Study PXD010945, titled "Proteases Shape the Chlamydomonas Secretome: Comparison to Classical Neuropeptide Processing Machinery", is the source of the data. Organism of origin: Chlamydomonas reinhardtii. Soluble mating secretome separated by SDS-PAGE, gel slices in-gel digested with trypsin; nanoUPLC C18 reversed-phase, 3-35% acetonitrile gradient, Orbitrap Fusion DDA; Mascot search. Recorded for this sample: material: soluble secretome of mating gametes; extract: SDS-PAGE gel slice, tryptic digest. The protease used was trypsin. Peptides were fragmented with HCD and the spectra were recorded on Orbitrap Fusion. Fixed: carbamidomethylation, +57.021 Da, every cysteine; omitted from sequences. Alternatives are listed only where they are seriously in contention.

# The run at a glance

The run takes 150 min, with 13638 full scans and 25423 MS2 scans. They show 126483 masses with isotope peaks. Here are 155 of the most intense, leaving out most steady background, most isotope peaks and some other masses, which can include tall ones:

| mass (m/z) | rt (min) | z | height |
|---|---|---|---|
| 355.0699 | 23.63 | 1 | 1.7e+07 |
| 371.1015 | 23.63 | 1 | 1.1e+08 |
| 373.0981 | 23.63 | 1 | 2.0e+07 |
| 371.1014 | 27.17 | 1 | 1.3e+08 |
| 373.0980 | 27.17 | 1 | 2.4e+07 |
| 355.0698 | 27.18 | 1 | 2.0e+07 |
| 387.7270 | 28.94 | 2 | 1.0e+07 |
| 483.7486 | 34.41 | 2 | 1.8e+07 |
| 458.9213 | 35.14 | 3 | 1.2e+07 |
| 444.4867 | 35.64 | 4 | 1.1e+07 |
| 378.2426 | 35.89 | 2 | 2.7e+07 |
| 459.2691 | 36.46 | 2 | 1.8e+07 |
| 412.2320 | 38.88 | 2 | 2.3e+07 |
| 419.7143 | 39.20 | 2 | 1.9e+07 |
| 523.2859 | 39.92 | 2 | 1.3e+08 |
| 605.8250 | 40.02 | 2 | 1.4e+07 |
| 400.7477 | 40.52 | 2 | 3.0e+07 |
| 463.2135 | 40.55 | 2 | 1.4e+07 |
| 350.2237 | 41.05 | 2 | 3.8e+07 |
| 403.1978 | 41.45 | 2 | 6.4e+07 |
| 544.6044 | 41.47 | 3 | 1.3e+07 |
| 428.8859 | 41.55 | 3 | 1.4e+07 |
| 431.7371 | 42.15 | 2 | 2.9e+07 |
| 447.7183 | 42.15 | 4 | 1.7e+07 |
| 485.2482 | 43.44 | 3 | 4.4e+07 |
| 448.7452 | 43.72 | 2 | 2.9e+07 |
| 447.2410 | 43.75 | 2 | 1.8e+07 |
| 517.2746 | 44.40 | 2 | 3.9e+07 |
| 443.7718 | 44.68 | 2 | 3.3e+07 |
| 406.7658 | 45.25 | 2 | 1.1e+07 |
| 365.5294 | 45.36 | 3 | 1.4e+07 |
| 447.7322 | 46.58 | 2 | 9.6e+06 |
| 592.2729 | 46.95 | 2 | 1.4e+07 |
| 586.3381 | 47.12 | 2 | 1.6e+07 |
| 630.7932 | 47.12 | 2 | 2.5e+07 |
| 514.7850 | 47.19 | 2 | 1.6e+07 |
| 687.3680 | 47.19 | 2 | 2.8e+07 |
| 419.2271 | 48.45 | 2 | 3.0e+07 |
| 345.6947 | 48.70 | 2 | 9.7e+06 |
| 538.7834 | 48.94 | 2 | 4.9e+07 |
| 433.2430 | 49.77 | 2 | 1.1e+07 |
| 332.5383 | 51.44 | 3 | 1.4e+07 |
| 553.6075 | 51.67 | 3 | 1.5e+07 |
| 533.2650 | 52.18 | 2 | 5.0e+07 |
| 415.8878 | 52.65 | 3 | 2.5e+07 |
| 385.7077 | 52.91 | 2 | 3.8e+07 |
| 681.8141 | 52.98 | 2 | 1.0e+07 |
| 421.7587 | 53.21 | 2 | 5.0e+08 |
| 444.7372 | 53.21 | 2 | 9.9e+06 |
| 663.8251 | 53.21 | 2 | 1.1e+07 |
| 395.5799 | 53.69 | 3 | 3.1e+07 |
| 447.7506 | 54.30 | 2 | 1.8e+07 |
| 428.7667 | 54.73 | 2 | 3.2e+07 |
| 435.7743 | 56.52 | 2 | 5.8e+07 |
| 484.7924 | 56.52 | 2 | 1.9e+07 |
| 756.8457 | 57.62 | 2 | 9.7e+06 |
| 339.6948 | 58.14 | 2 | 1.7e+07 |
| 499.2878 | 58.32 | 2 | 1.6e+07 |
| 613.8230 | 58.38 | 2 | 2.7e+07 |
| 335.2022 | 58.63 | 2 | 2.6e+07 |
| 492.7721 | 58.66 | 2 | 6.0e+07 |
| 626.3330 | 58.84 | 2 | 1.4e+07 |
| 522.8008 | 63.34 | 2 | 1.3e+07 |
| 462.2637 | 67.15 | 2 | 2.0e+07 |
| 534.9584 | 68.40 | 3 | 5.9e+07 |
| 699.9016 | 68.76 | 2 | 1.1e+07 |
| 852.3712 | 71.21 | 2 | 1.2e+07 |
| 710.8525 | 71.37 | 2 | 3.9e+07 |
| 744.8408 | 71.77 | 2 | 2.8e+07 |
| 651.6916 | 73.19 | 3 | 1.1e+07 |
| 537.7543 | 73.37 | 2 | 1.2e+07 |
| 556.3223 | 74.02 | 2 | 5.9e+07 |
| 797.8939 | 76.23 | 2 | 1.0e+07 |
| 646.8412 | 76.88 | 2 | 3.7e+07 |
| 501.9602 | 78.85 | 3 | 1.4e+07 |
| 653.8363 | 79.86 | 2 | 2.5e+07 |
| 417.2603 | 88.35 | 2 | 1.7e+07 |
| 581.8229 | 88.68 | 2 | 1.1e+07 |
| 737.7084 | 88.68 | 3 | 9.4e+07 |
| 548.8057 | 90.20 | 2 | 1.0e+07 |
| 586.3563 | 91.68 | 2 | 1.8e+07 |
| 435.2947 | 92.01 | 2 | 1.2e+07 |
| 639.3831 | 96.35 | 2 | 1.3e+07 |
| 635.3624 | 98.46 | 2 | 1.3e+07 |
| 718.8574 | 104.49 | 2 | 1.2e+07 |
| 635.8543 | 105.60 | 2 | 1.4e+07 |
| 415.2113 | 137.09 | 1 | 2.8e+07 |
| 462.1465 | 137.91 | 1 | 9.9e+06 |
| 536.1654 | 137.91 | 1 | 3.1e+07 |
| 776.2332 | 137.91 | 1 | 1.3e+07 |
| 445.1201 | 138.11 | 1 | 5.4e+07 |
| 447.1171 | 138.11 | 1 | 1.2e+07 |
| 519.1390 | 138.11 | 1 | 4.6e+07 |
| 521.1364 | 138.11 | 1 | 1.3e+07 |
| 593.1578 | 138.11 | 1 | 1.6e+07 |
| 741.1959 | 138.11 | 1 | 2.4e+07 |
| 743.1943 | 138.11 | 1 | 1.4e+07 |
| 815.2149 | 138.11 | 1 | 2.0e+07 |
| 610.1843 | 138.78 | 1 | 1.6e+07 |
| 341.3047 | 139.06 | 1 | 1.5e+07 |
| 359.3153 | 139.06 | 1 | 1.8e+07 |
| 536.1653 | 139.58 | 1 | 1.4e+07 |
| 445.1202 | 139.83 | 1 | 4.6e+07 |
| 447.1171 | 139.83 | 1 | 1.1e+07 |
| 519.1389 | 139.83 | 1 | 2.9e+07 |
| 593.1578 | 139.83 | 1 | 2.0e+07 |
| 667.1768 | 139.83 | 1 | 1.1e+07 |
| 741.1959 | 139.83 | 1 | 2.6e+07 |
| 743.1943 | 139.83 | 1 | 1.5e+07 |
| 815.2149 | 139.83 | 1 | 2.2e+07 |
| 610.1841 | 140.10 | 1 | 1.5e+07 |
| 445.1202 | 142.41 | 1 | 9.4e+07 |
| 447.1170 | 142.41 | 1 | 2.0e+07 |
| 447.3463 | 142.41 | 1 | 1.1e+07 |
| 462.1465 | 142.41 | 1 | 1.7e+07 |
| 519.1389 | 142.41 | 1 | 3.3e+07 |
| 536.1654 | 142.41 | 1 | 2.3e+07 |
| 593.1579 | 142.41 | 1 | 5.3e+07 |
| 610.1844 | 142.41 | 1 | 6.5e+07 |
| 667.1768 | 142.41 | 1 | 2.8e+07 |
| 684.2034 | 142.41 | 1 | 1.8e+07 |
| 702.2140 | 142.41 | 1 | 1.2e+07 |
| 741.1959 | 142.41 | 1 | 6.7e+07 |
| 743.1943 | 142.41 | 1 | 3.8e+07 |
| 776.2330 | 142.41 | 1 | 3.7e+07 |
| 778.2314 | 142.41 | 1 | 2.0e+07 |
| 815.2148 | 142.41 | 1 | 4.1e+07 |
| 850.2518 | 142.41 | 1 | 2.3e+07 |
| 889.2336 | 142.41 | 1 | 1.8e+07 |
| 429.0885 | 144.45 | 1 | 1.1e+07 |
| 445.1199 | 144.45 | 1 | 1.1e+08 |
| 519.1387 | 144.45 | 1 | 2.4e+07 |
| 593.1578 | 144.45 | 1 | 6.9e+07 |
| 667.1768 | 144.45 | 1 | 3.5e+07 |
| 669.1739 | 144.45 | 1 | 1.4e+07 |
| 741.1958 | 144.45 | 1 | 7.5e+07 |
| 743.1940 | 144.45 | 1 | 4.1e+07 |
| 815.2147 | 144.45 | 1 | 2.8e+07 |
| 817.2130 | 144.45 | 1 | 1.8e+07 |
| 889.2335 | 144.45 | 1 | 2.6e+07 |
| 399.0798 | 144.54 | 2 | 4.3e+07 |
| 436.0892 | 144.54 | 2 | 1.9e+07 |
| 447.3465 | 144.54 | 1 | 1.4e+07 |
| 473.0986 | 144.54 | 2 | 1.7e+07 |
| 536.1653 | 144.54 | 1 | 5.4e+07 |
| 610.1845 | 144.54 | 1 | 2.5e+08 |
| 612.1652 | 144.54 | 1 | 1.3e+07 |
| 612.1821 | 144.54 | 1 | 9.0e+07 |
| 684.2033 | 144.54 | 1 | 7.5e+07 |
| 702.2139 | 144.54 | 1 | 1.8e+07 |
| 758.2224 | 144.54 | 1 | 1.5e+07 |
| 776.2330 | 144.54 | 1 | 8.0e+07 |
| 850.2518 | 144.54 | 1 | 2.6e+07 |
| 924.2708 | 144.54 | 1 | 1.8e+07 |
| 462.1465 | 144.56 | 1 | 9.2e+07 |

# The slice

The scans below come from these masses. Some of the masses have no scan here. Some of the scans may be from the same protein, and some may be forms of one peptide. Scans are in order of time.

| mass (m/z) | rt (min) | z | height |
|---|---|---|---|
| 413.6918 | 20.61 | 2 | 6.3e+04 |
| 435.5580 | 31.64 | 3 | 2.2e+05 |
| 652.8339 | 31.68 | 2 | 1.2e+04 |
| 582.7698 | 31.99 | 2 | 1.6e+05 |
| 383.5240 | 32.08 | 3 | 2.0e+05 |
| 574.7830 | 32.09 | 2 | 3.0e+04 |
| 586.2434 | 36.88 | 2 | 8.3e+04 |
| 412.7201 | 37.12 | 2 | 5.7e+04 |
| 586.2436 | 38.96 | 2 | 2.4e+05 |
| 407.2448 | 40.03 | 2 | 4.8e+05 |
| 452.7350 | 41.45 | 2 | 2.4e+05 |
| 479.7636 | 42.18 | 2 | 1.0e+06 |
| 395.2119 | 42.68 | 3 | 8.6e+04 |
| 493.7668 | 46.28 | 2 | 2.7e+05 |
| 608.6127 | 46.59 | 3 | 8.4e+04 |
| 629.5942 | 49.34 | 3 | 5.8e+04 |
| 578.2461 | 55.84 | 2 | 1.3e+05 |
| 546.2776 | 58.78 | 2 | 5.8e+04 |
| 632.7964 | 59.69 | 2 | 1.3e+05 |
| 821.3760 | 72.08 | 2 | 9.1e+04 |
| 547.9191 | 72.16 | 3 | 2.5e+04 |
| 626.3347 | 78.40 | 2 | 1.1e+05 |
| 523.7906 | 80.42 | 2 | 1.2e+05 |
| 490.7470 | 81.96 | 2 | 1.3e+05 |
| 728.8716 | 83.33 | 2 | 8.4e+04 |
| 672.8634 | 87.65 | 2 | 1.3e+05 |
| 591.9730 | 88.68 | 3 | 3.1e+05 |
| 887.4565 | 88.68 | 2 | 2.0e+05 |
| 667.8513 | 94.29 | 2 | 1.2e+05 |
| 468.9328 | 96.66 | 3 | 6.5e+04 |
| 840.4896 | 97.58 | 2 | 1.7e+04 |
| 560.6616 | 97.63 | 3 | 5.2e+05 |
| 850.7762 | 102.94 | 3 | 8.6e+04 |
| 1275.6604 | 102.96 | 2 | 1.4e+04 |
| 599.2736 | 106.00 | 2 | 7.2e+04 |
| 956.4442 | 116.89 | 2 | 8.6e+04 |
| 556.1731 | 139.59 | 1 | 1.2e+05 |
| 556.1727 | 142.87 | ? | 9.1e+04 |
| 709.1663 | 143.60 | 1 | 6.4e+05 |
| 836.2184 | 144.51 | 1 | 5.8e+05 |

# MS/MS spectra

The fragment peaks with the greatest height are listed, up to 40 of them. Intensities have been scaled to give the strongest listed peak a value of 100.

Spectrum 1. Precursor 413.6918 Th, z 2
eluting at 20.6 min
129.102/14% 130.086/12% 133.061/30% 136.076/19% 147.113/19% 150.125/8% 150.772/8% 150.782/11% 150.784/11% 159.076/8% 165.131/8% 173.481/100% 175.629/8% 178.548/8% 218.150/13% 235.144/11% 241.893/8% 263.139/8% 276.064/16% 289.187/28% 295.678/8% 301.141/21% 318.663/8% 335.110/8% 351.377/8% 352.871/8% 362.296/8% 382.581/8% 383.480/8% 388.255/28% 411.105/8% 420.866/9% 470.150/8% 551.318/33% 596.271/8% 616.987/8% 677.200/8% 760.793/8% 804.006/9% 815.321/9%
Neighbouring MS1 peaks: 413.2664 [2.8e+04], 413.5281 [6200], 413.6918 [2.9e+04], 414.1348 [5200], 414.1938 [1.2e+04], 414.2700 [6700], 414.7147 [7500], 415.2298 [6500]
Interpreted peaks: y1 +K = 147.113, y2 +A = 218.150, y3 +A = 289.187, y4 +V = 388.255, y5 +Y = 551.318, b2 +DC = 276.064, y1-H2O = 129.102, y1-NH3 = 130.086, Y immonium = 136.076
Peptide: DCYVAAK
Est. probability: 99%
Other candidates: none

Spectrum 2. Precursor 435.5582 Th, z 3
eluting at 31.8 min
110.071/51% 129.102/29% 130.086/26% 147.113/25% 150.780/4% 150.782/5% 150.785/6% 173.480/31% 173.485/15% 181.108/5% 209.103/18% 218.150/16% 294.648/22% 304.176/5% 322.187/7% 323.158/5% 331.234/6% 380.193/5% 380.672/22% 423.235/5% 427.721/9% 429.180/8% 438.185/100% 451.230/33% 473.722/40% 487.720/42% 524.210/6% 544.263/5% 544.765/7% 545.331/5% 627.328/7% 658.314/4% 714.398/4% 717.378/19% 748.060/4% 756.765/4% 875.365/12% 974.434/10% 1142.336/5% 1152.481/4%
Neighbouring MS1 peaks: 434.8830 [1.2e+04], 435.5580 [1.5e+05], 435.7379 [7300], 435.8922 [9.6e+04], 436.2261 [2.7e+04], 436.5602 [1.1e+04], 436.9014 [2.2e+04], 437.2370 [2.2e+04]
Interpreted peaks: y1 +K = 147.113, y2 +A = 218.150, y3 +L = 331.234, y5 +DV = 545.331, y7 +GD = 717.378, y8 2+ +H = 427.721, b2 +HA = 209.103, b3 +L = 322.187, b4 +E = 451.230, b5 2+ +H = 294.648, b6 2+ +G = 323.158, b7 2+ +D = 380.672, b8 +D = 875.365, b8 2+ = 438.185, b9 +V = 974.434, b9 2+ = 487.720, b10 2+ +L = 544.263, y1-H2O = 129.102, y1-NH3 = 130.086, b3-H2O = 304.176, b8-H2O 2+ = 429.180, a2 = 181.108, a4 = 423.235, internal LEH = 380.193, H immonium = 110.071
Peptide: HALEHGDDVLAK
Est. probability: 99%
Other candidates: none

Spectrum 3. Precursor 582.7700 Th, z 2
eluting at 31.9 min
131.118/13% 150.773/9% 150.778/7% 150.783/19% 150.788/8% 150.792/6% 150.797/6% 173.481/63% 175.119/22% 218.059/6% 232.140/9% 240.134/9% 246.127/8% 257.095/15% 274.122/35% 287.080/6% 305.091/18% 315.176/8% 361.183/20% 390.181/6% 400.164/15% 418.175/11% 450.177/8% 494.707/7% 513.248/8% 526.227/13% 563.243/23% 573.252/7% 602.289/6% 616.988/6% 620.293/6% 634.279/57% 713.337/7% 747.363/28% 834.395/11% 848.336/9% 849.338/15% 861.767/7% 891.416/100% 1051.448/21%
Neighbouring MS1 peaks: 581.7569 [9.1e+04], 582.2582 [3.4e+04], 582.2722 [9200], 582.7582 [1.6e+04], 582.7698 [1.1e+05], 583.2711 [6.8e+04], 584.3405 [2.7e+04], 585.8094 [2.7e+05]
Interpreted peaks: y1 +R = 175.119, y2 +G = 232.140, y3 +E = 361.183, y5 +SD = 563.243, y6 +A = 634.279, y7 +I = 747.363, y8 +S = 834.395, y9 +G = 891.416, y10 +C = 1051.448, y10 2+ = 526.227, b2 +IC = 274.122, b4 +GS = 418.175, b4-H2O = 400.164, b5-H2O = 513.248, a2 = 246.127, a4 = 390.181, internal CG = 218.059, internal CGS-H2O = 287.080, internal CGS = 305.091
Peptide: ICGSIASDEGR
Est. probability: 99%
Other candidates: none

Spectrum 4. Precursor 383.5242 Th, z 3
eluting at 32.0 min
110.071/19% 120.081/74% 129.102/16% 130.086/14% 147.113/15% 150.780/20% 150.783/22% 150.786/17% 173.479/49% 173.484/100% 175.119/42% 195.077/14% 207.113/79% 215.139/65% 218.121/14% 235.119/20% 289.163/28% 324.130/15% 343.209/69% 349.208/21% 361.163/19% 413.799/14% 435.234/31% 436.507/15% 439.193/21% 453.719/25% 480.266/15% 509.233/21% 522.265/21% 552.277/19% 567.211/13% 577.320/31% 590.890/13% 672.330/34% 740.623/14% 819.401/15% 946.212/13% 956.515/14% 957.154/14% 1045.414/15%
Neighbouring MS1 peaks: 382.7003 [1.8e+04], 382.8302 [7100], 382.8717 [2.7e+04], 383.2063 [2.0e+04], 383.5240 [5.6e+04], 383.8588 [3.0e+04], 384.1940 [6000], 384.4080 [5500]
Interpreted peaks: y1 +K = 147.113, y3 +TT = 349.208, y6 +ADH = 672.330, y7 +F = 819.401, y8 2+ +S = 453.719, y1-H2O = 129.102, y1-NH3 = 130.086, y9-H2O 2+ = 509.233, a2 = 215.139, internal ADH = 324.130, H immonium = 110.071, F immonium = 120.081
Peptide: LESFADHTTK
Est. probability: 99%
Other candidates: none

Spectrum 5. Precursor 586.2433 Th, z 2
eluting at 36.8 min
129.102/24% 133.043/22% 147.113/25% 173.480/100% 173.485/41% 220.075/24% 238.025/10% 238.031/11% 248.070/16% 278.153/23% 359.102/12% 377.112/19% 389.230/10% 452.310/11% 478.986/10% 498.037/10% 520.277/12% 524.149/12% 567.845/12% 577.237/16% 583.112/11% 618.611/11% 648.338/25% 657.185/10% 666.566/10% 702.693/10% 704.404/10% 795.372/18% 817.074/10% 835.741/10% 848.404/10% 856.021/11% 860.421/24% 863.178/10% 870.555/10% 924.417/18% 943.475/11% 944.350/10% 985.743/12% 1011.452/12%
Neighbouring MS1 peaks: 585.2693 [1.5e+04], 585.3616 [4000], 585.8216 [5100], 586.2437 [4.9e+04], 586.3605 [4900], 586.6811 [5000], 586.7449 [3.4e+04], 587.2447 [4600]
Interpreted peaks: y1 +K = 147.113, y2 +M = 278.153, y4 +EL = 520.277, y6 +GA = 648.338, y7 +M(ox) = 795.372, y8 +E = 924.417, y9 +S = 1011.452, b2 +CS = 248.070, b3 +E = 377.112, b4 +M(ox) = 524.149, y1-H2O = 129.102, y8-CH4SO = 860.421, b3-H2O = 359.102, a1 = 133.043, a2 = 220.075, parent-H2O 2+ = 577.237
Peptide: CSEM(ox)GAELMK
Est. probability: 99%
Other candidates: none

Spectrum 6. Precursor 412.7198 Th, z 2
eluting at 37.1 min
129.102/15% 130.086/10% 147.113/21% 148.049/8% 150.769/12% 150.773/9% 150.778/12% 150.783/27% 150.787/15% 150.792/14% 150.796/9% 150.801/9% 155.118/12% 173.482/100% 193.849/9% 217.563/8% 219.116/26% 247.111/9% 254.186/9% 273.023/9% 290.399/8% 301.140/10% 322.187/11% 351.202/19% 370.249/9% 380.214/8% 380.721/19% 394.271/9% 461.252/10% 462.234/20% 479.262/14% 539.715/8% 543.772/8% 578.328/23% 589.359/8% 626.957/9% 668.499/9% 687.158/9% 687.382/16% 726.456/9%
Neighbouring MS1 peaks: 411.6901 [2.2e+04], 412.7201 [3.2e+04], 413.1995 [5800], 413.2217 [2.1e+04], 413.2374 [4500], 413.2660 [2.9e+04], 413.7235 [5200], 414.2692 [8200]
Interpreted peaks: y1 +K = 147.113, y3 +GF = 351.202, y4 +Q = 479.262, y5 +V = 578.328, b2 +M(ox)V = 247.111, y1-H2O = 129.102, y1-NH3 = 130.086, y4-H2O = 461.252, y4-NH3 = 462.234, a2 = 219.116, parent-CH4SO 2+ = 380.721
Peptide: M(ox)VVQGFK
Est. probability: 99%
Other candidates: none

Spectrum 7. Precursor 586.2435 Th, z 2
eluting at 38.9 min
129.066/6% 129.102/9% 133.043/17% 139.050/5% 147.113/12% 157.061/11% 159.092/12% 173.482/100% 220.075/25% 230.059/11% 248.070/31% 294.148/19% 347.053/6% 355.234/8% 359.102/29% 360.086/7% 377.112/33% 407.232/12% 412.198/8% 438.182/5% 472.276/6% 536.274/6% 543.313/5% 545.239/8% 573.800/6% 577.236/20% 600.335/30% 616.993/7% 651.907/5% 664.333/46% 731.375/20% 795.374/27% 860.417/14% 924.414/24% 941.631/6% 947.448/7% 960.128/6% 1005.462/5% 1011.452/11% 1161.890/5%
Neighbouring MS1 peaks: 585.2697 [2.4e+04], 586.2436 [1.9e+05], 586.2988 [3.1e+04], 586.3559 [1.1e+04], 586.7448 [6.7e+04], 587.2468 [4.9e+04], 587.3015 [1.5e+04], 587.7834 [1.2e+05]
The same precursor as scan 5, but 2 min later. A modification may sit on another residue here, which would move the fragments between the two sites. Shared peaks include scan 5's b2, b3, y1, y7, y8 and y9.
Interpreted peaks: y1 +K = 147.113, y2 +M(ox) = 294.148, y3 +L = 407.232, y4 +E = 536.274, y6 +GA = 664.333, y7 +M = 795.374, y8 +E = 924.414, y9 +S = 1011.452, b2 +CS = 248.070, b3 +E = 377.112, y1-H2O = 129.102, y4-CH4SO = 472.276, y5-CH4SO = 543.313, y6-CH4SO = 600.335, y7-CH4SO = 731.375, y8-CH4SO = 860.417, y9-CH4SO = 947.448, b2-H2O = 230.059, b3-H2O = 359.102, a1 = 133.043, a2 = 220.075, parent-H2O 2+ = 577.236, internal GA = 129.066
Peptide: CSEMGAELM(ox)K
Est. probability: 99%
Other candidates: none

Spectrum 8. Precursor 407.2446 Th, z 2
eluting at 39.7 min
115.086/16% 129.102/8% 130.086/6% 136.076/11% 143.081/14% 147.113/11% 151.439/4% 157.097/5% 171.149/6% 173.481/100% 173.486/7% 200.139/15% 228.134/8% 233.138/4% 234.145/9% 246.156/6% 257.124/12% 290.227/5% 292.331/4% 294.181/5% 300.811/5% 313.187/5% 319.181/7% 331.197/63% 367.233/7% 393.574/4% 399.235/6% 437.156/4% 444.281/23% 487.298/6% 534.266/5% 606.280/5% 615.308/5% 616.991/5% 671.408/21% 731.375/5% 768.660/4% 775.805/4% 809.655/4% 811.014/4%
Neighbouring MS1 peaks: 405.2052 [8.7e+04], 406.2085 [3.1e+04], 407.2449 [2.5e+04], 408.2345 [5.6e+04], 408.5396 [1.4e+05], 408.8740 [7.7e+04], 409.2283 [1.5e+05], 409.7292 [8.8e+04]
Interpreted peaks: y1 +K = 147.113, y2 +S = 234.145, y3 +P = 331.197, y4 +L = 444.281, y6 +NI = 671.408, b2 +AA = 143.081, b3 +N = 257.124, y1-H2O = 129.102, y1-NH3 = 130.086, y3-H2O = 313.187, a2 = 115.086, internal NI-CO = 200.139, internal NI = 228.134
Peptide: AANILPSK
Est. probability: 99%
Other candidates: none

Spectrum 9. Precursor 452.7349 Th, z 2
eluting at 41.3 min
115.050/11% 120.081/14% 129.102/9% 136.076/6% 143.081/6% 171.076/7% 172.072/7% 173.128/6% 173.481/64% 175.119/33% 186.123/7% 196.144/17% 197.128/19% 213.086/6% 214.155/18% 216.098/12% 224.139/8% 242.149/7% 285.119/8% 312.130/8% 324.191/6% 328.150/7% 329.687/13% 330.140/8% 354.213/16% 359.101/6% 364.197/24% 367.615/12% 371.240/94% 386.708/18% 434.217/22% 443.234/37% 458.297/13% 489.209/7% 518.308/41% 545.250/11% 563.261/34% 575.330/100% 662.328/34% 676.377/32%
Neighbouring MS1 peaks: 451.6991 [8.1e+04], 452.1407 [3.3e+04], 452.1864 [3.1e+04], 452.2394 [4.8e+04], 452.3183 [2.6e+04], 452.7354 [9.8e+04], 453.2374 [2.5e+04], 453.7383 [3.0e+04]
Interpreted peaks: y1 +R = 175.119, y3 +PV = 371.240, y4 +F = 518.308, y5 +G = 575.330, y6 +T = 676.377, b2 +GG = 115.050, b4 +NT = 330.140, y3-NH3 = 354.213, y6-H2O 2+ = 329.687, y7-H2O 2+ = 386.708, b4-H2O = 312.130, internal GN = 172.072, internal PV = 197.128, internal NT = 216.098, F immonium = 120.081
Peptide: GGNTGFPVR
Est. probability: 99%
Other candidates: none

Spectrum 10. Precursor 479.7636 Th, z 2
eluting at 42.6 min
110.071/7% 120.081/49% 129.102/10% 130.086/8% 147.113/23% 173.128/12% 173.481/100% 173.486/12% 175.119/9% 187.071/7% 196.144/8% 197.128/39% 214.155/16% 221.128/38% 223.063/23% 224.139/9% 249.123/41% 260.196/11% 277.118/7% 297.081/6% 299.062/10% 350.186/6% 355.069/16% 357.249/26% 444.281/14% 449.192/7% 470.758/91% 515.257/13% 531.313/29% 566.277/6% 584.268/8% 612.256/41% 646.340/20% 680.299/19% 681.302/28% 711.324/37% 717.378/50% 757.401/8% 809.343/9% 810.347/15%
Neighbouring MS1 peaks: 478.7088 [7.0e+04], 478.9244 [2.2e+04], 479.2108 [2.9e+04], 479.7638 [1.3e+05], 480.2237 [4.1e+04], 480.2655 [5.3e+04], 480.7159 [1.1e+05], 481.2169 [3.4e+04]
Interpreted peaks: y1 +K = 147.113, y2 +L = 260.196, y3 +P = 357.249, y4 +S = 444.281, y5 +S = 531.313, y6 +D = 646.340, y7 +A = 717.378, y1-H2O = 129.102, y1-NH3 = 130.086, y7-H2O 2+ = 350.186, b2-H2O = 224.139, b6-H2O = 584.268, a2 = 214.155, parent-H2O 2+ = 470.758
Peptide: QLADSSPLK
Est. probability: 99%
Other candidates: none

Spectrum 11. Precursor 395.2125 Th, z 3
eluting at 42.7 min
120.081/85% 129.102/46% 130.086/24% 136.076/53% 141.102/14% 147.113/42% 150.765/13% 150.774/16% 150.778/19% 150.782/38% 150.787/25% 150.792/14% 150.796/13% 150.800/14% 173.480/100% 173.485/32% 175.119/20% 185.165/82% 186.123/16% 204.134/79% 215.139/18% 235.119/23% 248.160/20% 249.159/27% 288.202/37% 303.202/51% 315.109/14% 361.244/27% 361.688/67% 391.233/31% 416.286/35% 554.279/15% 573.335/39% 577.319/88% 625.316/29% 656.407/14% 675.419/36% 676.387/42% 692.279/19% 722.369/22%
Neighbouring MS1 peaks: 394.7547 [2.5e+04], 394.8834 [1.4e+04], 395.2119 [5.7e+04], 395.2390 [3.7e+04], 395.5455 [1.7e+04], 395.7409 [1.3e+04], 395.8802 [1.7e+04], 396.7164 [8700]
Interpreted peaks: y1 +K = 147.113, y2 +G = 204.134, y3 +V = 303.202, y4 +L = 416.286, y1-H2O = 129.102, y1-NH3 = 130.086, y2-H2O = 186.123, F immonium = 120.081
Peptide: NPHQSGFLVGK
Est. probability: 90%
Other candidates: none

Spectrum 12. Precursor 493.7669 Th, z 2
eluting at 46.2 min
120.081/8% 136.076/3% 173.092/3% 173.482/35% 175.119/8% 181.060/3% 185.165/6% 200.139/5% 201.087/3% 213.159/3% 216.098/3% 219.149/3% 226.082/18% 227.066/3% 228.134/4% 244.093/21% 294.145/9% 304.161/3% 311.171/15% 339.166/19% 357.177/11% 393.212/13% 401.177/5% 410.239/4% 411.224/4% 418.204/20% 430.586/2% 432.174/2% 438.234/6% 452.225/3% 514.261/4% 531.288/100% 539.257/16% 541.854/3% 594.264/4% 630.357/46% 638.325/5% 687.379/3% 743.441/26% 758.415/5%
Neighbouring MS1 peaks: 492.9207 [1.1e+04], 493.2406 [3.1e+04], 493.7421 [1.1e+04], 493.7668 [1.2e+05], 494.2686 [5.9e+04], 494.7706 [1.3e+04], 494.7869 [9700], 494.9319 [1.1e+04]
Interpreted peaks: y1 +R = 175.119, y2 +E = 304.161, y3 +N = 418.204, y4 +I = 531.288, y5 +V = 630.357, y6 +L = 743.441, b2 +EN = 244.093, b3 +L = 357.177, y3-NH3 = 401.177, y4-NH3 = 514.261, b2-H2O = 226.082, b2-NH3 = 227.066, b3-H2O = 339.166, b4-H2O = 438.234, a2 = 216.098, internal LV-CO = 185.165, internal NL-CO = 200.139, internal LV = 213.159, internal NL = 228.134
Peptide: ENLVINER
Est. probability: 99%
Other candidates: none

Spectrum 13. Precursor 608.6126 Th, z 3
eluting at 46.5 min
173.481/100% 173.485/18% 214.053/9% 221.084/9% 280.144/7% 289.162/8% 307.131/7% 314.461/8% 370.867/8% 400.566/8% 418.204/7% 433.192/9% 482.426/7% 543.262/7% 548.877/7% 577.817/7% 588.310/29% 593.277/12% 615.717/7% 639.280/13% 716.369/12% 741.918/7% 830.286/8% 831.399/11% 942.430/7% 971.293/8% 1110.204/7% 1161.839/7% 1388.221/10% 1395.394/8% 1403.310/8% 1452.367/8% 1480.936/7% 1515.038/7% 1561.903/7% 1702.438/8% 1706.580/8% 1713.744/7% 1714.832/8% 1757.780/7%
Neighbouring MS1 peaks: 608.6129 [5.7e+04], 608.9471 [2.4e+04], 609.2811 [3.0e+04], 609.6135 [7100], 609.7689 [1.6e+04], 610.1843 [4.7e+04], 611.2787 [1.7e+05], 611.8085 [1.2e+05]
Interpreted peaks: y2 +NR = 289.162, y3 +E = 418.204, y5 +GL = 588.310, y6 +Q = 716.369, y7 +D = 831.399, y10 2+ +PEQ = 593.277, b5 = 639.280, b7 2+ +PE = 433.192, y8-NH3 = 942.430
Peptide: TM(ox)KFDPEQDQGLENR
Est. probability: 99%
Other candidates: none

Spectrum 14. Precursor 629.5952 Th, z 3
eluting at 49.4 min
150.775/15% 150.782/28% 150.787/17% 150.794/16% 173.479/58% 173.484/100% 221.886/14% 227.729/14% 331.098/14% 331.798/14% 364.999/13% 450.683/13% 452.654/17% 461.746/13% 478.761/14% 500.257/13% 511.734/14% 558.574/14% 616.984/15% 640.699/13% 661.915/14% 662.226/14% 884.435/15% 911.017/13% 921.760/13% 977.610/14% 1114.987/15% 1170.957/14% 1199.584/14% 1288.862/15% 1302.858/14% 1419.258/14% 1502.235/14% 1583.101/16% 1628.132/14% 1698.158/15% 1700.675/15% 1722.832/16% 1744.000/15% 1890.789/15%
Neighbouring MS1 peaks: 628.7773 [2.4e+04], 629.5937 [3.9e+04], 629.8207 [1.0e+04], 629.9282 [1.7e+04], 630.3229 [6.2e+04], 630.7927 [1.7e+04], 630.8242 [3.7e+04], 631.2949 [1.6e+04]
Interpreted peaks: nothing assigned
Peptide: no peptide assigned

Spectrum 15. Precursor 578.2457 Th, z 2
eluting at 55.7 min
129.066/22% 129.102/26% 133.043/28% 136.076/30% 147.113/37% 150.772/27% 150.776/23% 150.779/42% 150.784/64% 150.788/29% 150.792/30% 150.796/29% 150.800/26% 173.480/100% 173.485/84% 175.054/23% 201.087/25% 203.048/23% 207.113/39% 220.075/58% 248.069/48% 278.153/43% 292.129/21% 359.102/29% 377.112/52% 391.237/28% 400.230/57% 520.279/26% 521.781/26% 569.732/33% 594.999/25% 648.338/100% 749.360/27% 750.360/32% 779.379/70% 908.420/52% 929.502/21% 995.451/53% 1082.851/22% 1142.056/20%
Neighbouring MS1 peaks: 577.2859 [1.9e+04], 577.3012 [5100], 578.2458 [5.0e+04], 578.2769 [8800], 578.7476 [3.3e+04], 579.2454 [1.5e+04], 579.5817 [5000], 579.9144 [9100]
Relative to scan 5, this peptide measures about 16.00 Da lighter. Shared peaks include scan 5's b2, b3, y1, y2, y4 and y6. Shifted by that mass: that scan's y7 to 779.379, y8 to 908.420, y9 to 995.451.
Interpreted peaks: y1 +K = 147.113, y2 +M = 278.153, y3 +L = 391.237, y4 +E = 520.279, y6 +GA = 648.338, y7 +M = 779.379, y8 +E = 908.420, y9 +S = 995.451, b2 +CS = 248.069, b3 +E = 377.112, y1-H2O = 129.102, b3-H2O = 359.102, a1 = 133.043, a2 = 220.075, parent-NH3 2+ = 569.732, internal GA = 129.066, internal AE = 201.087
Peptide: CSEMGAELMK
Est. probability: 99%
Other candidates: none

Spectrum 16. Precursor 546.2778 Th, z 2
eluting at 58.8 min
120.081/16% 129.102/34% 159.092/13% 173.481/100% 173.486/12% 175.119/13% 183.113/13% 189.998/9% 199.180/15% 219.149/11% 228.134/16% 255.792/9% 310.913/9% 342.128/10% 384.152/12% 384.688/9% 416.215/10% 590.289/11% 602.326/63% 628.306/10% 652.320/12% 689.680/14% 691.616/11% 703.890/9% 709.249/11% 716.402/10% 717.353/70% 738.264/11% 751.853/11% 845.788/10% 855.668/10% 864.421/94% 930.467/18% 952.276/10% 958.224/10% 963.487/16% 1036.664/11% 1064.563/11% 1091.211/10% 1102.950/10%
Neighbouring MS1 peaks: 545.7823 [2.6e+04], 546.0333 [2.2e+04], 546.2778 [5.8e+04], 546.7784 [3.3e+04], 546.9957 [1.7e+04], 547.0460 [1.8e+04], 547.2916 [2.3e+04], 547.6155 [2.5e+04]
Interpreted peaks: y1 +R = 175.119, y5 = 602.326, y6 +D = 717.353, y7 +F = 864.421, y8 +V = 963.487, b3 +GAV = 228.134, F immonium = 120.081
Peptide: GAVFDGEQLR
Est. probability: 99%
Other candidates: none

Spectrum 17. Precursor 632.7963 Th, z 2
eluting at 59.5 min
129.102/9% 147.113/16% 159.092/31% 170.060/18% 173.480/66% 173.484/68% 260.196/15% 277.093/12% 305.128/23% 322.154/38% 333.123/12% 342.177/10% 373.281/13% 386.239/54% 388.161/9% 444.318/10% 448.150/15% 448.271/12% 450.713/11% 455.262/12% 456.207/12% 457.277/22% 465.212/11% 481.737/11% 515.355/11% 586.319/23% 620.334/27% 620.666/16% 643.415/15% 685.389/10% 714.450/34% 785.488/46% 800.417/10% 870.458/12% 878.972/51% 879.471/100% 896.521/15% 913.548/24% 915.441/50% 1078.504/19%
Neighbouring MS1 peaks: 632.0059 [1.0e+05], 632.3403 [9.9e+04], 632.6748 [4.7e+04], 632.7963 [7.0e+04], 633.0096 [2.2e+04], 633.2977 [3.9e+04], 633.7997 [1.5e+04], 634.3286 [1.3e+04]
Interpreted peaks: y1 +K = 147.113, y4 +PAA = 386.239, y5 +A = 457.277, y6 +E = 586.319, y7 +V = 685.389, y8 +D = 800.417, y9 +D = 915.441, y10 +Y = 1078.504, y1-H2O = 129.102, a2 = 322.154, W immonium = 159.092
Peptide: WYDDVEAPAAK
Est. probability: 99%
Other candidates: none

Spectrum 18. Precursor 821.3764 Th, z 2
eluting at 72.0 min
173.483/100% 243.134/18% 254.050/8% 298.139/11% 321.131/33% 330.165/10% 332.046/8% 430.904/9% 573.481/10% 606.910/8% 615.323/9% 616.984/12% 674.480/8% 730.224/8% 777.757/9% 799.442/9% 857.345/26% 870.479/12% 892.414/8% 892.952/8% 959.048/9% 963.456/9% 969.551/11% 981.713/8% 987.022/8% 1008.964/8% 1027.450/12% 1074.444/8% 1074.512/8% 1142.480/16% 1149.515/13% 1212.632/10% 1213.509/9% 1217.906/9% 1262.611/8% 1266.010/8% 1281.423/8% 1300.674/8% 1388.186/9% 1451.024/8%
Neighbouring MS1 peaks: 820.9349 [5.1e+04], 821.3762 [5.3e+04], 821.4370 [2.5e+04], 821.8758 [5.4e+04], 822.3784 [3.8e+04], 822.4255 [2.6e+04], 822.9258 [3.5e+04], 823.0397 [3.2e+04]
Interpreted peaks: y7 = 857.345, y9 +AV = 1027.450, y10 +D = 1142.480, y11 +A = 1213.509, y8-CH4SO = 892.414, y9-CH4SO = 963.456, y11-CH4SO = 1149.515, b3-H2O = 298.139
Peptide: VSELADAVEDM(ox)YGAR
Est. probability: 90%
Other candidates: none

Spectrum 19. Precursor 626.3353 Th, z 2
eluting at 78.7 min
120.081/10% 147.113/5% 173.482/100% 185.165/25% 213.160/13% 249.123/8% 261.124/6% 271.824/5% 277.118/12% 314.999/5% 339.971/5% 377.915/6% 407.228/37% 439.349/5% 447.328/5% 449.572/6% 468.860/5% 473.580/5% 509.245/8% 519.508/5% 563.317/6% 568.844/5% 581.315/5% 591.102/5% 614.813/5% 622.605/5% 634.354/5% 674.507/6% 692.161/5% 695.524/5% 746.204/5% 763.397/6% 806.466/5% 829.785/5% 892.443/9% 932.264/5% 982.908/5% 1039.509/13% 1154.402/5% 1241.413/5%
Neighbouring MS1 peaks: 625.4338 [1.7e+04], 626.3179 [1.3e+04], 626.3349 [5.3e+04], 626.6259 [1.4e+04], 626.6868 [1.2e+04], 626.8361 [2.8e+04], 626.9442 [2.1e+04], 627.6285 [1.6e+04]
Interpreted peaks: y1 +K = 147.113, y3 +PY = 407.228, y5 +GV = 563.317, y6 +A = 634.354, y7 +E = 763.397, y8 +E = 892.443, y9 +F = 1039.509, b2 +LV = 213.160, a2 = 185.165, F immonium = 120.081
Peptide: LVFEEAGVPYK
Est. probability: 99%
Other candidates: none

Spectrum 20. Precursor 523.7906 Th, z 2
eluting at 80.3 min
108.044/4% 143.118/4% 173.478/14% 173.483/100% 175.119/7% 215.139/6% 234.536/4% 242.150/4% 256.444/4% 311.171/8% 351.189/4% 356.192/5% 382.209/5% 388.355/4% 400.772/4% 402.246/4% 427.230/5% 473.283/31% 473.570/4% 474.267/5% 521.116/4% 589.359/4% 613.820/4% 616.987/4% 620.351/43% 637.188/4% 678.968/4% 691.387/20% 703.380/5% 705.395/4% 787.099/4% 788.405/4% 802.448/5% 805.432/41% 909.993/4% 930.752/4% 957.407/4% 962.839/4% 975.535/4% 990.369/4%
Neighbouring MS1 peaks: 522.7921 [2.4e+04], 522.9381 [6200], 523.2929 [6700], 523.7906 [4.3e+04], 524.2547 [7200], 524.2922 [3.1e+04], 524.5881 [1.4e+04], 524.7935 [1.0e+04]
Interpreted peaks: y1 +R = 175.119, y3 +NL = 402.246, y4 +A = 473.283, y5 +F = 620.351, y6 +A = 691.387, y7 +N = 805.432, y9 +GL = 975.535, b3 +AGL = 242.150, b4 +N = 356.192, b5 +A = 427.230, y7-NH3 = 788.405
Peptide: AGLNAFANLR
Est. probability: 99%
Other candidates: none

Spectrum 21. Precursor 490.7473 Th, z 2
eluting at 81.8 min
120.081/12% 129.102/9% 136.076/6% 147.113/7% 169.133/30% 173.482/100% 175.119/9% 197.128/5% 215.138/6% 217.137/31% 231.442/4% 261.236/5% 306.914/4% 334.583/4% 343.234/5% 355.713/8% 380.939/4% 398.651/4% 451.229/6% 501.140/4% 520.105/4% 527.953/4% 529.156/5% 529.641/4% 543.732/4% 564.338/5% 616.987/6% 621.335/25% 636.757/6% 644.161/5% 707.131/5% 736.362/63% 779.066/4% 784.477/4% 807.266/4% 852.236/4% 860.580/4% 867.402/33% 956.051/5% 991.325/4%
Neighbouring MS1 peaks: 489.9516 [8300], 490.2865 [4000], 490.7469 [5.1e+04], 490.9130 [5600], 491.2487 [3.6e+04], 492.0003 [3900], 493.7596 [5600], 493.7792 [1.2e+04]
Interpreted peaks: y1 +R = 175.119, y3 +FE = 451.229, y5 +GL = 621.335, y6 +D = 736.362, y7 +M = 867.402, a2 = 217.137, F immonium = 120.081
Peptide: IMDGLFER
Est. probability: 99%
Other candidates: none

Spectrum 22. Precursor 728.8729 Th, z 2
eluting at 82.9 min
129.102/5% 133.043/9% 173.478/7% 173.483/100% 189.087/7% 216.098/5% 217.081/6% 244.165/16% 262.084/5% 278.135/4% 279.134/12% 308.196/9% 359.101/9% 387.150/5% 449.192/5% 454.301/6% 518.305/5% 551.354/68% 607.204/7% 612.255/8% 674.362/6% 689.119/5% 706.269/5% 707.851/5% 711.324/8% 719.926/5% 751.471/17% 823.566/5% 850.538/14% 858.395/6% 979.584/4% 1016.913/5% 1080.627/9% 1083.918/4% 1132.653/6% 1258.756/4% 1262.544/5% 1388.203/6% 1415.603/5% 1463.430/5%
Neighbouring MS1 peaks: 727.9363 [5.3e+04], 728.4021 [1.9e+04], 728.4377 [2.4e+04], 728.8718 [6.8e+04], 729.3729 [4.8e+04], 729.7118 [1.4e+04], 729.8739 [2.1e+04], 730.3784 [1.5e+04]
Interpreted peaks: y2 +PK = 244.165, y4 +PL = 454.301, y5 +P = 551.354, y7 +SI = 751.471, y8 +V = 850.538, y9 +E = 979.584, y10 +T = 1080.627, b2 +DT = 217.081, b5 +CTE = 607.204, b6 +V = 706.269, y1-H2O = 129.102, b3-H2O = 359.101, a2 = 189.087, internal IPP = 308.196, C(cam) immonium = 133.043
Peptide: DTCTEVSIPPLPK
Est. probability: 99%
Other candidates: none

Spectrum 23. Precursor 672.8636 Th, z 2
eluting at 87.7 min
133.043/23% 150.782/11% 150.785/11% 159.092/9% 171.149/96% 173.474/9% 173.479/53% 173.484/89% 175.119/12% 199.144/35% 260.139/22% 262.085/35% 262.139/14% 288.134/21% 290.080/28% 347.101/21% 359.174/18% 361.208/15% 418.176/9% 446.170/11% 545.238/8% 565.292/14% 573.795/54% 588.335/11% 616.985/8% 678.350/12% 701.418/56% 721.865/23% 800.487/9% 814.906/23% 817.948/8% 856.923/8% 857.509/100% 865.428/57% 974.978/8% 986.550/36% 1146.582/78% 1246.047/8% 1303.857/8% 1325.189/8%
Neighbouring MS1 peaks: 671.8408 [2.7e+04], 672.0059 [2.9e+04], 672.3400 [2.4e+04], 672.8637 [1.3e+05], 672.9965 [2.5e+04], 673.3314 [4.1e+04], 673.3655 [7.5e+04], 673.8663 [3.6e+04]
Interpreted peaks: y2 +DK = 262.139, y3 +V = 361.208, y5 +NL = 588.335, y6 +L = 701.418, y7 +V = 800.487, y8 +G = 857.509, y9 +E = 986.550, y10 +C = 1146.582, y10 2+ = 573.795, b2 +VV = 199.144, b3 +C = 359.174, b5 +EG = 545.238, a2 = 171.149, internal CE-CO = 262.085, internal CE = 290.080, internal CEG = 347.101, internal VCEG = 446.170, C(cam) immonium = 133.043
Peptide: VVCEGVLNLVDK
Est. probability: 99%
Other candidates: none

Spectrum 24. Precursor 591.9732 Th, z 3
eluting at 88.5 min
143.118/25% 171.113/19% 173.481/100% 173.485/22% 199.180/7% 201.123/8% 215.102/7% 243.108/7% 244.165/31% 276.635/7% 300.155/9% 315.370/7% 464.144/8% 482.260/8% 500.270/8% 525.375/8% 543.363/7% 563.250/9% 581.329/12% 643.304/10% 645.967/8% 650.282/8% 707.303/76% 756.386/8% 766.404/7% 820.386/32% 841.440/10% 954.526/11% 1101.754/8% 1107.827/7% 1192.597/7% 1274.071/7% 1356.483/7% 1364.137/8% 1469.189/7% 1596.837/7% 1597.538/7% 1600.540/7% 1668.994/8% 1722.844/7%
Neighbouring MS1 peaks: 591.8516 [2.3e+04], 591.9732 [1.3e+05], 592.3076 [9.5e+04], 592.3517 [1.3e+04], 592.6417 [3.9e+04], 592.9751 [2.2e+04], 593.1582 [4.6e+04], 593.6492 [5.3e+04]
Interpreted peaks: y2 +PK = 244.165, y5 +GM(ox)D = 563.250, y6 +S = 650.282, y7 +G = 707.303, y8 +I = 820.386, b2 +AV = 171.113, b3 +E = 300.155, b5 +VT = 500.270, b8 +VQN = 841.440, b9 +L = 954.526, y7-CH4SO = 643.304, y8-CH4SO = 756.386, b5-H2O = 482.260, b6-H2O = 581.329, a2 = 143.118, internal VT = 201.123, internal QN = 243.108
Peptide: AVEVTVQNLIGSGM(ox)DPK
Est. probability: 99%
Other candidates: none

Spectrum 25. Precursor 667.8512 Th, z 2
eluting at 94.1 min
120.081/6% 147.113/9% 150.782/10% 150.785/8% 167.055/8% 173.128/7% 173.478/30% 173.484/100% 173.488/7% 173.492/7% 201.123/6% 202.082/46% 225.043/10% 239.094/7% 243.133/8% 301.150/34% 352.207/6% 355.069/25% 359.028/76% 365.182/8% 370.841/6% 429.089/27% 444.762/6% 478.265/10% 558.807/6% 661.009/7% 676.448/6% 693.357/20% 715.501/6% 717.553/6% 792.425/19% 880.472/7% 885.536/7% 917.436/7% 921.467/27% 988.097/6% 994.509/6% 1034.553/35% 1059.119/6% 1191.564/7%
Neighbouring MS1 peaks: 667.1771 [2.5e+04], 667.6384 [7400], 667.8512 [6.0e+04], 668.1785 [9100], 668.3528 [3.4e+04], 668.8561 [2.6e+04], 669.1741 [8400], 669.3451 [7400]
Interpreted peaks: y1 +K = 147.113, y2 +W(diox) = 365.182, y3 +L = 478.265, y5 +SQ = 693.357, y6 +V = 792.425, y7 +E = 921.467, y8 +L = 1034.553, b2 +SN = 202.082, b3 +V = 301.150
Peptide: SNVLEVSQLW(diox)K
Est. probability: 90%
Other candidates: none

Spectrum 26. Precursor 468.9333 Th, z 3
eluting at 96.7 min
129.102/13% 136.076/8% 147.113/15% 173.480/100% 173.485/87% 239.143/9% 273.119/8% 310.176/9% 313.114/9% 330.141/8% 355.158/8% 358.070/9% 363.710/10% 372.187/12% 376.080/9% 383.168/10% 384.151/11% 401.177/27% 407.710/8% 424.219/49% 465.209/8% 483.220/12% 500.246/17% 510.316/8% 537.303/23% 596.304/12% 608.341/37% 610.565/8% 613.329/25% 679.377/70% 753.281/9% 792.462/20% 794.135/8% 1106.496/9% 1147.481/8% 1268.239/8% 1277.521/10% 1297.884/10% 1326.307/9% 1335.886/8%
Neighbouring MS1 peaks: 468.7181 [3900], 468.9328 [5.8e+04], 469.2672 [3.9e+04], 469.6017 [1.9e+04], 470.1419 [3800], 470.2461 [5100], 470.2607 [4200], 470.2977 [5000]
Interpreted peaks: y1 +K = 147.113, y2 +Y = 310.176, y4 +GG = 424.219, y5 +I = 537.303, y6 +A = 608.341, y7 +A = 679.377, y8 +L = 792.462, b3 +QSN = 330.141, b4 +A = 401.177, b5 +V = 500.246, b6 +L = 613.329, y1-H2O = 129.102, b3-NH3 = 313.114, b4-H2O = 383.168, b4-NH3 = 384.151, b5-NH3 = 483.220, b6-NH3 = 596.304, internal SNA = 273.119, internal SNAV = 372.187, Y immonium = 136.076
Peptide: QSNAVLLAAIGGYK
Est. probability: 99%
Other candidates: none

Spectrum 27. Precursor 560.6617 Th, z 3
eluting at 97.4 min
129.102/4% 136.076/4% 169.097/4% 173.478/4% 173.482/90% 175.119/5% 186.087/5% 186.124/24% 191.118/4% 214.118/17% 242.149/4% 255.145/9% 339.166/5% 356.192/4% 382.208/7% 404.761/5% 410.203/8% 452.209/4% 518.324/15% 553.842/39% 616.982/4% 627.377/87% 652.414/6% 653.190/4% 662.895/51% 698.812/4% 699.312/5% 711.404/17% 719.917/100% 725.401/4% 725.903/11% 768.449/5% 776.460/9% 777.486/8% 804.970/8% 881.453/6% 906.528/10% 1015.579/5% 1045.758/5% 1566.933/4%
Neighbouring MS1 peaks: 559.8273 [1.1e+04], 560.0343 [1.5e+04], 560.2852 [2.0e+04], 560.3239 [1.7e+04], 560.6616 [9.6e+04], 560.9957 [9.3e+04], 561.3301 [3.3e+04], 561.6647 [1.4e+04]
Relative to scan 20, this peptide measures about 633.40 Da heavier. Shared peaks include that scan's b3, b4 and y1.
Interpreted peaks: y1 +R = 175.119, y3 2+ +VP = 186.124, y6 +PAI = 652.414, y7 2+ +R = 404.761, y9 2+ +NL = 518.324, y10 2+ +A = 553.842, y11 2+ +F = 627.377, y12 2+ +A = 662.895, y13 2+ +N = 719.917, y14 2+ +L = 776.460, y15 2+ +G = 804.970, b3 +AGL = 242.149, b4 +N = 356.192, y2-NH3 = 255.145, y13-NH3 2+ = 711.404, b4-NH3 = 339.166, b5-NH3 = 410.203, internal PA = 169.097, internal NA = 186.087
Peptide: AGLNAFANLRPAIVPR
Est. probability: 99%
Other candidates: none

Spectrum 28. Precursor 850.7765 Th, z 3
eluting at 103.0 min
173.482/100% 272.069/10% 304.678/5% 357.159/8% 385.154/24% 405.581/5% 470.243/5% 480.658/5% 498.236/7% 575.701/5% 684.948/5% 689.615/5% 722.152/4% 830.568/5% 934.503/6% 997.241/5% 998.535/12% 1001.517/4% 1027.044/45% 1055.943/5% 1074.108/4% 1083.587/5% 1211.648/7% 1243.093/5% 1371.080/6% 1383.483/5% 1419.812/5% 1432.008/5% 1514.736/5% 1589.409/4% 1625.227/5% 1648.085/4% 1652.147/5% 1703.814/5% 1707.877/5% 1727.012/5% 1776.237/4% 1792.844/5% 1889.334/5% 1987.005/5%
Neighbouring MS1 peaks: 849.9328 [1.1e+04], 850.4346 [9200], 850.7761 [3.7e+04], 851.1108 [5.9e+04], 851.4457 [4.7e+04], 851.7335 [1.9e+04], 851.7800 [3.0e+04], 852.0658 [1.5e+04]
Interpreted peaks: y9 = 1001.517, y11 +PL = 1211.648, y18 2+ = 934.503, y20 2+ +GA = 998.535, y21 2+ +G = 1027.044, y22 2+ +I = 1083.587, b2 +(pyro)-QC = 272.069, b3 +L = 385.154, b4 +I = 498.236, a3 = 357.159, a4 = 470.243
Peptide: (pyro)-QCLIGGAAIDATGKPLPDETLEVAK
Est. probability: 90%
Other candidates: none

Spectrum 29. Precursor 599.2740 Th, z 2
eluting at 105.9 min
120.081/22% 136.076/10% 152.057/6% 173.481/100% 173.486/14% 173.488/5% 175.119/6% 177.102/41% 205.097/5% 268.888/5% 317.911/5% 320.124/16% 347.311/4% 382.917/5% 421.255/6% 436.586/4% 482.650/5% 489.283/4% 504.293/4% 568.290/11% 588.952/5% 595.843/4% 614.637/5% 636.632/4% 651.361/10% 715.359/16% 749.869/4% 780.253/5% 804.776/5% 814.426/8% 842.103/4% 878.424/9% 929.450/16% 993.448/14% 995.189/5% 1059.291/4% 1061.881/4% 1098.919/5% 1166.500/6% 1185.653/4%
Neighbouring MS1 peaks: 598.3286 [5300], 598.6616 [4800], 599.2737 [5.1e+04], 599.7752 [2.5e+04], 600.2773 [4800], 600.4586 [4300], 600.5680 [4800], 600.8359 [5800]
Interpreted peaks: y1 +R = 175.119, y3 +FV = 421.255, y4 +M(ox) = 568.290, y5 +F = 715.359, y6 +Y = 878.424, y7 +D = 993.448, b2 +GF = 205.097, b3 +D = 320.124, y4-CH4SO = 504.293, y5-CH4SO = 651.361, y6-CH4SO = 814.426, y7-CH4SO = 929.450, a2 = 177.102, F immonium = 120.081, Y immonium = 136.076
Peptide: GFDYFM(ox)FVR
Est. probability: 99%
Other candidates: none

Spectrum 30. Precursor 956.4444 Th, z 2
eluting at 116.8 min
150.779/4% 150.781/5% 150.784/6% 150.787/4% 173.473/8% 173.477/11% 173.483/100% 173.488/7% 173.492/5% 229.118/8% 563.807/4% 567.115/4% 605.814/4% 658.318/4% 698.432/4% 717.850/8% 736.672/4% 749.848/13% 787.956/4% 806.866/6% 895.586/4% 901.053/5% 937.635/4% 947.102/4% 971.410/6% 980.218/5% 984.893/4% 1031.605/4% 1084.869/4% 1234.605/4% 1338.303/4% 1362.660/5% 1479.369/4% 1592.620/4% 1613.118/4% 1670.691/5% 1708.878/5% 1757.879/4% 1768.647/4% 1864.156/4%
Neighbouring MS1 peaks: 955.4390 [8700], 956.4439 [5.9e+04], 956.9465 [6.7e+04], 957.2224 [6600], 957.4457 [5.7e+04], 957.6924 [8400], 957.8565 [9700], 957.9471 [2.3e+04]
Interpreted peaks: y8 = 971.410, y13 2+ = 749.848, y14 2+ +N = 806.866, b2 +DL = 229.118, y13-CH4SO 2+ = 717.850
Peptide: DLANPLAM(ox)VLSAAM(diox)MCR
Est. probability: 20%
Other candidates: DLANPLAM(ox)VLSAAMM(diox)CR (20%); none of these (60%)

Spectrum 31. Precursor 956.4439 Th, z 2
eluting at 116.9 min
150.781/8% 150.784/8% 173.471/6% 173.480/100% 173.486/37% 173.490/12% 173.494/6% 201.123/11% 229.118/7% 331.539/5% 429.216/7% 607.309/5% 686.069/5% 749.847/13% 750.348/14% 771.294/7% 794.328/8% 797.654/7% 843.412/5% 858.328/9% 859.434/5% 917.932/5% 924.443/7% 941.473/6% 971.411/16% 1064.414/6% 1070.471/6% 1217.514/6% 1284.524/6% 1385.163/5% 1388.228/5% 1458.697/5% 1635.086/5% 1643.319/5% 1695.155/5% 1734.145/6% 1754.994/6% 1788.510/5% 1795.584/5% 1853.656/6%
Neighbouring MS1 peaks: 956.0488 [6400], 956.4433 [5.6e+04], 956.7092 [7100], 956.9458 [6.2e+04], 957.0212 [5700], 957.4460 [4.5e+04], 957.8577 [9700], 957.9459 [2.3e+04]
Interpreted peaks: y6 = 771.294, y7 +S = 858.328, y8 +L = 971.411, y9 +V = 1070.471, y10 +M(ox) = 1217.514, y13 2+ +PLA = 749.847, b2 +DL = 229.118, b9 = 941.473, b6-NH3 = 607.309, b9-NH3 = 924.443, a2 = 201.123, internal PLAM(ox) = 429.216, y13 2+ 13C = 750.348
Peptide: DLANPLAM(ox)VLSAAMM(diox)CR
Est. probability: 20%
Other candidates: DLANPLAM(ox)VLSAAM(diox)MCR (20%); none of these (60%)

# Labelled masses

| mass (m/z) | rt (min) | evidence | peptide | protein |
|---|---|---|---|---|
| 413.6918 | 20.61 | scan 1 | DCYVAAK | Arsenite methyltransferase (A0A2K3D7F7) |
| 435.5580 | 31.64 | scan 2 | HALEHGDDVLAK | Uncharacterized protein (A8IQB8) |
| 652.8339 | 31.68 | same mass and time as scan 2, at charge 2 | HALEHGDDVLAK | Uncharacterized protein (A8IQB8) |
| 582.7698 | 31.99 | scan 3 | ICGSIASDEGR | Uncharacterized protein (A8IQB8) |
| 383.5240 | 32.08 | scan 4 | LESFADHTTK | ENTH domain-containing protein (A0A2K3DEC1) |
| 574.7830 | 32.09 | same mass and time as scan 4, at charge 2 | LESFADHTTK | ENTH domain-containing protein (A0A2K3DEC1) |
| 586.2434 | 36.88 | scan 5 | CSEM(ox)GAELMK | 3-isopropylmalate dehydrogenase (A8I7N8) |
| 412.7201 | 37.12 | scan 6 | M(ox)VVQGFK | Obg-like ATPase 1 (A8I882) |
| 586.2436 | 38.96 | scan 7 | CSEMGAELM(ox)K | 3-isopropylmalate dehydrogenase (A8I7N8) |
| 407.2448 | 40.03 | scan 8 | AANILPSK | Uncharacterized protein (A0A2K3DRE4) |
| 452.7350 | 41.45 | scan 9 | GGNTGFPVR | Glutathione S-transferase (A0A2K3E438) |
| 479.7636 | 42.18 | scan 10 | QLADSSPLK | 3-isopropylmalate dehydrogenase (A8I7N8) |
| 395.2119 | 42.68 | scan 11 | NPHQSGFLVGK | Glutathione S-transferase (A0A2K3E438) |
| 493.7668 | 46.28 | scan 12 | ENLVINER | ENTH domain-containing protein (A0A2K3DEC1) |
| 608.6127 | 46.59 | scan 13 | TM(ox)KFDPEQDQGLENR | ENTH domain-containing protein (A0A2K3DEC1) |
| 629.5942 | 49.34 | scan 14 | no label | - |
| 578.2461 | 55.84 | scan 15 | CSEMGAELMK | 3-isopropylmalate dehydrogenase (A8I7N8) |
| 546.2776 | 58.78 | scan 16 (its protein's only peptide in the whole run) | GAVFDGEQLR | pyridoxal kinase (A0A2K3DX85) (rests on one peptide) |
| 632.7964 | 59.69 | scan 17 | WYDDVEAPAAK | Glutathione S-transferase (A0A2K3E438) |
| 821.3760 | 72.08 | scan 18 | VSELADAVEDM(ox)YGAR | Uncharacterized protein (A0A2K3DRE4) |
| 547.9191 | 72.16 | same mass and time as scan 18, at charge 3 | VSELADAVEDM(ox)YGAR | Uncharacterized protein (A0A2K3DRE4) |
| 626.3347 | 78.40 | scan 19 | LVFEEAGVPYK | Glutathione S-transferase (A0A2K3E438) |
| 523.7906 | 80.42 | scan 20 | AGLNAFANLR | 3-isopropylmalate dehydrogenase (A8I7N8) |
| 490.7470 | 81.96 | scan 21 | IMDGLFER | Uncharacterized protein (A8IQB8) |
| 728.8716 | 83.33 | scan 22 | DTCTEVSIPPLPK | Uncharacterized protein (A0A2K3DRE4) |
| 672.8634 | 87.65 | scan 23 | VVCEGVLNLVDK | ENTH domain-containing protein (A0A2K3DEC1) |
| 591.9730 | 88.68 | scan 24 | AVEVTVQNLIGSGM(ox)DPK | Uncharacterized protein (A8IQB8) |
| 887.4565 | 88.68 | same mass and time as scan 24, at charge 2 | AVEVTVQNLIGSGM(ox)DPK | Uncharacterized protein (A8IQB8) |
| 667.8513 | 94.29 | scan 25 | SNVLEVSQLW(diox)K | 3-isopropylmalate dehydrogenase (A8I7N8) |
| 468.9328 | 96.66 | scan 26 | QSNAVLLAAIGGYK | 3-isopropylmalate dehydrogenase (A8I7N8) |
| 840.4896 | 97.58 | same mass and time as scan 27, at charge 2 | AGLNAFANLRPAIVPR | 3-isopropylmalate dehydrogenase (A8I7N8) |
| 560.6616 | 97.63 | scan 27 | AGLNAFANLRPAIVPR | 3-isopropylmalate dehydrogenase (A8I7N8) |
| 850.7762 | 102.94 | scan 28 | (pyro)-QCLIGGAAIDATGKPLPDETLEVAK | 3-isopropylmalate dehydrogenase (A8I7N8) |
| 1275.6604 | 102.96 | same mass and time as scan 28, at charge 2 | (pyro)-QCLIGGAAIDATGKPLPDETLEVAK | 3-isopropylmalate dehydrogenase (A8I7N8) |
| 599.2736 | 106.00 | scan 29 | GFDYFM(ox)FVR | Uncharacterized protein (A0A2K3DRE4) |
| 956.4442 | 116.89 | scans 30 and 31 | DLANPLAM(ox)VLSAAMM(diox)CR (only a guess) | 3-isopropylmalate dehydrogenase (A8I7N8), if the peptide is right |
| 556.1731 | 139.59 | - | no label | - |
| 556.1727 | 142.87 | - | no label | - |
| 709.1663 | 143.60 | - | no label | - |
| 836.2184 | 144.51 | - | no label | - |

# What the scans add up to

- Scans 2, 3, 21 and 24: 4 peptides of Uncharacterized protein (CHLRE_17g701700v5, A8IQB8). These scans cover residues 195-211, 240-262 and 270-277 of its 401 residues.
- Scans 4, 12, 13 and 23: 4 peptides of ENTH domain-containing protein (CHLRE_09g393136v5, A0A2K3DEC1). These scans cover residues 133-142, 167-181, 239-250 and 268-275 of its 731 residues.
- Scans 5, 7, 10, 15, 20, 25, 26, 27 and 28: 7 peptides of 3-isopropylmalate dehydrogenase (CHLRE_07g325400v5, A8I7N8). These scans cover residues 80-118, 137-161, 233-243 and 389-398 of its 400 residues. Scans 30 and 31 may belong here too.
- Scans 8, 18, 22 and 29: 4 peptides of Uncharacterized protein (CHLRE_06g306550v5, A0A2K3DRE4). These scans cover residues 7-15, 129-136, 142-156 and 188-200 of its 897 residues.
- Scans 9, 11, 17 and 19: 4 peptides of Glutathione S-transferase (CHLRE_02g142200v5, A0A2K3E438). These scans cover residues 28-38, 56-64, 163-173 and 196-206 of its 236 residues.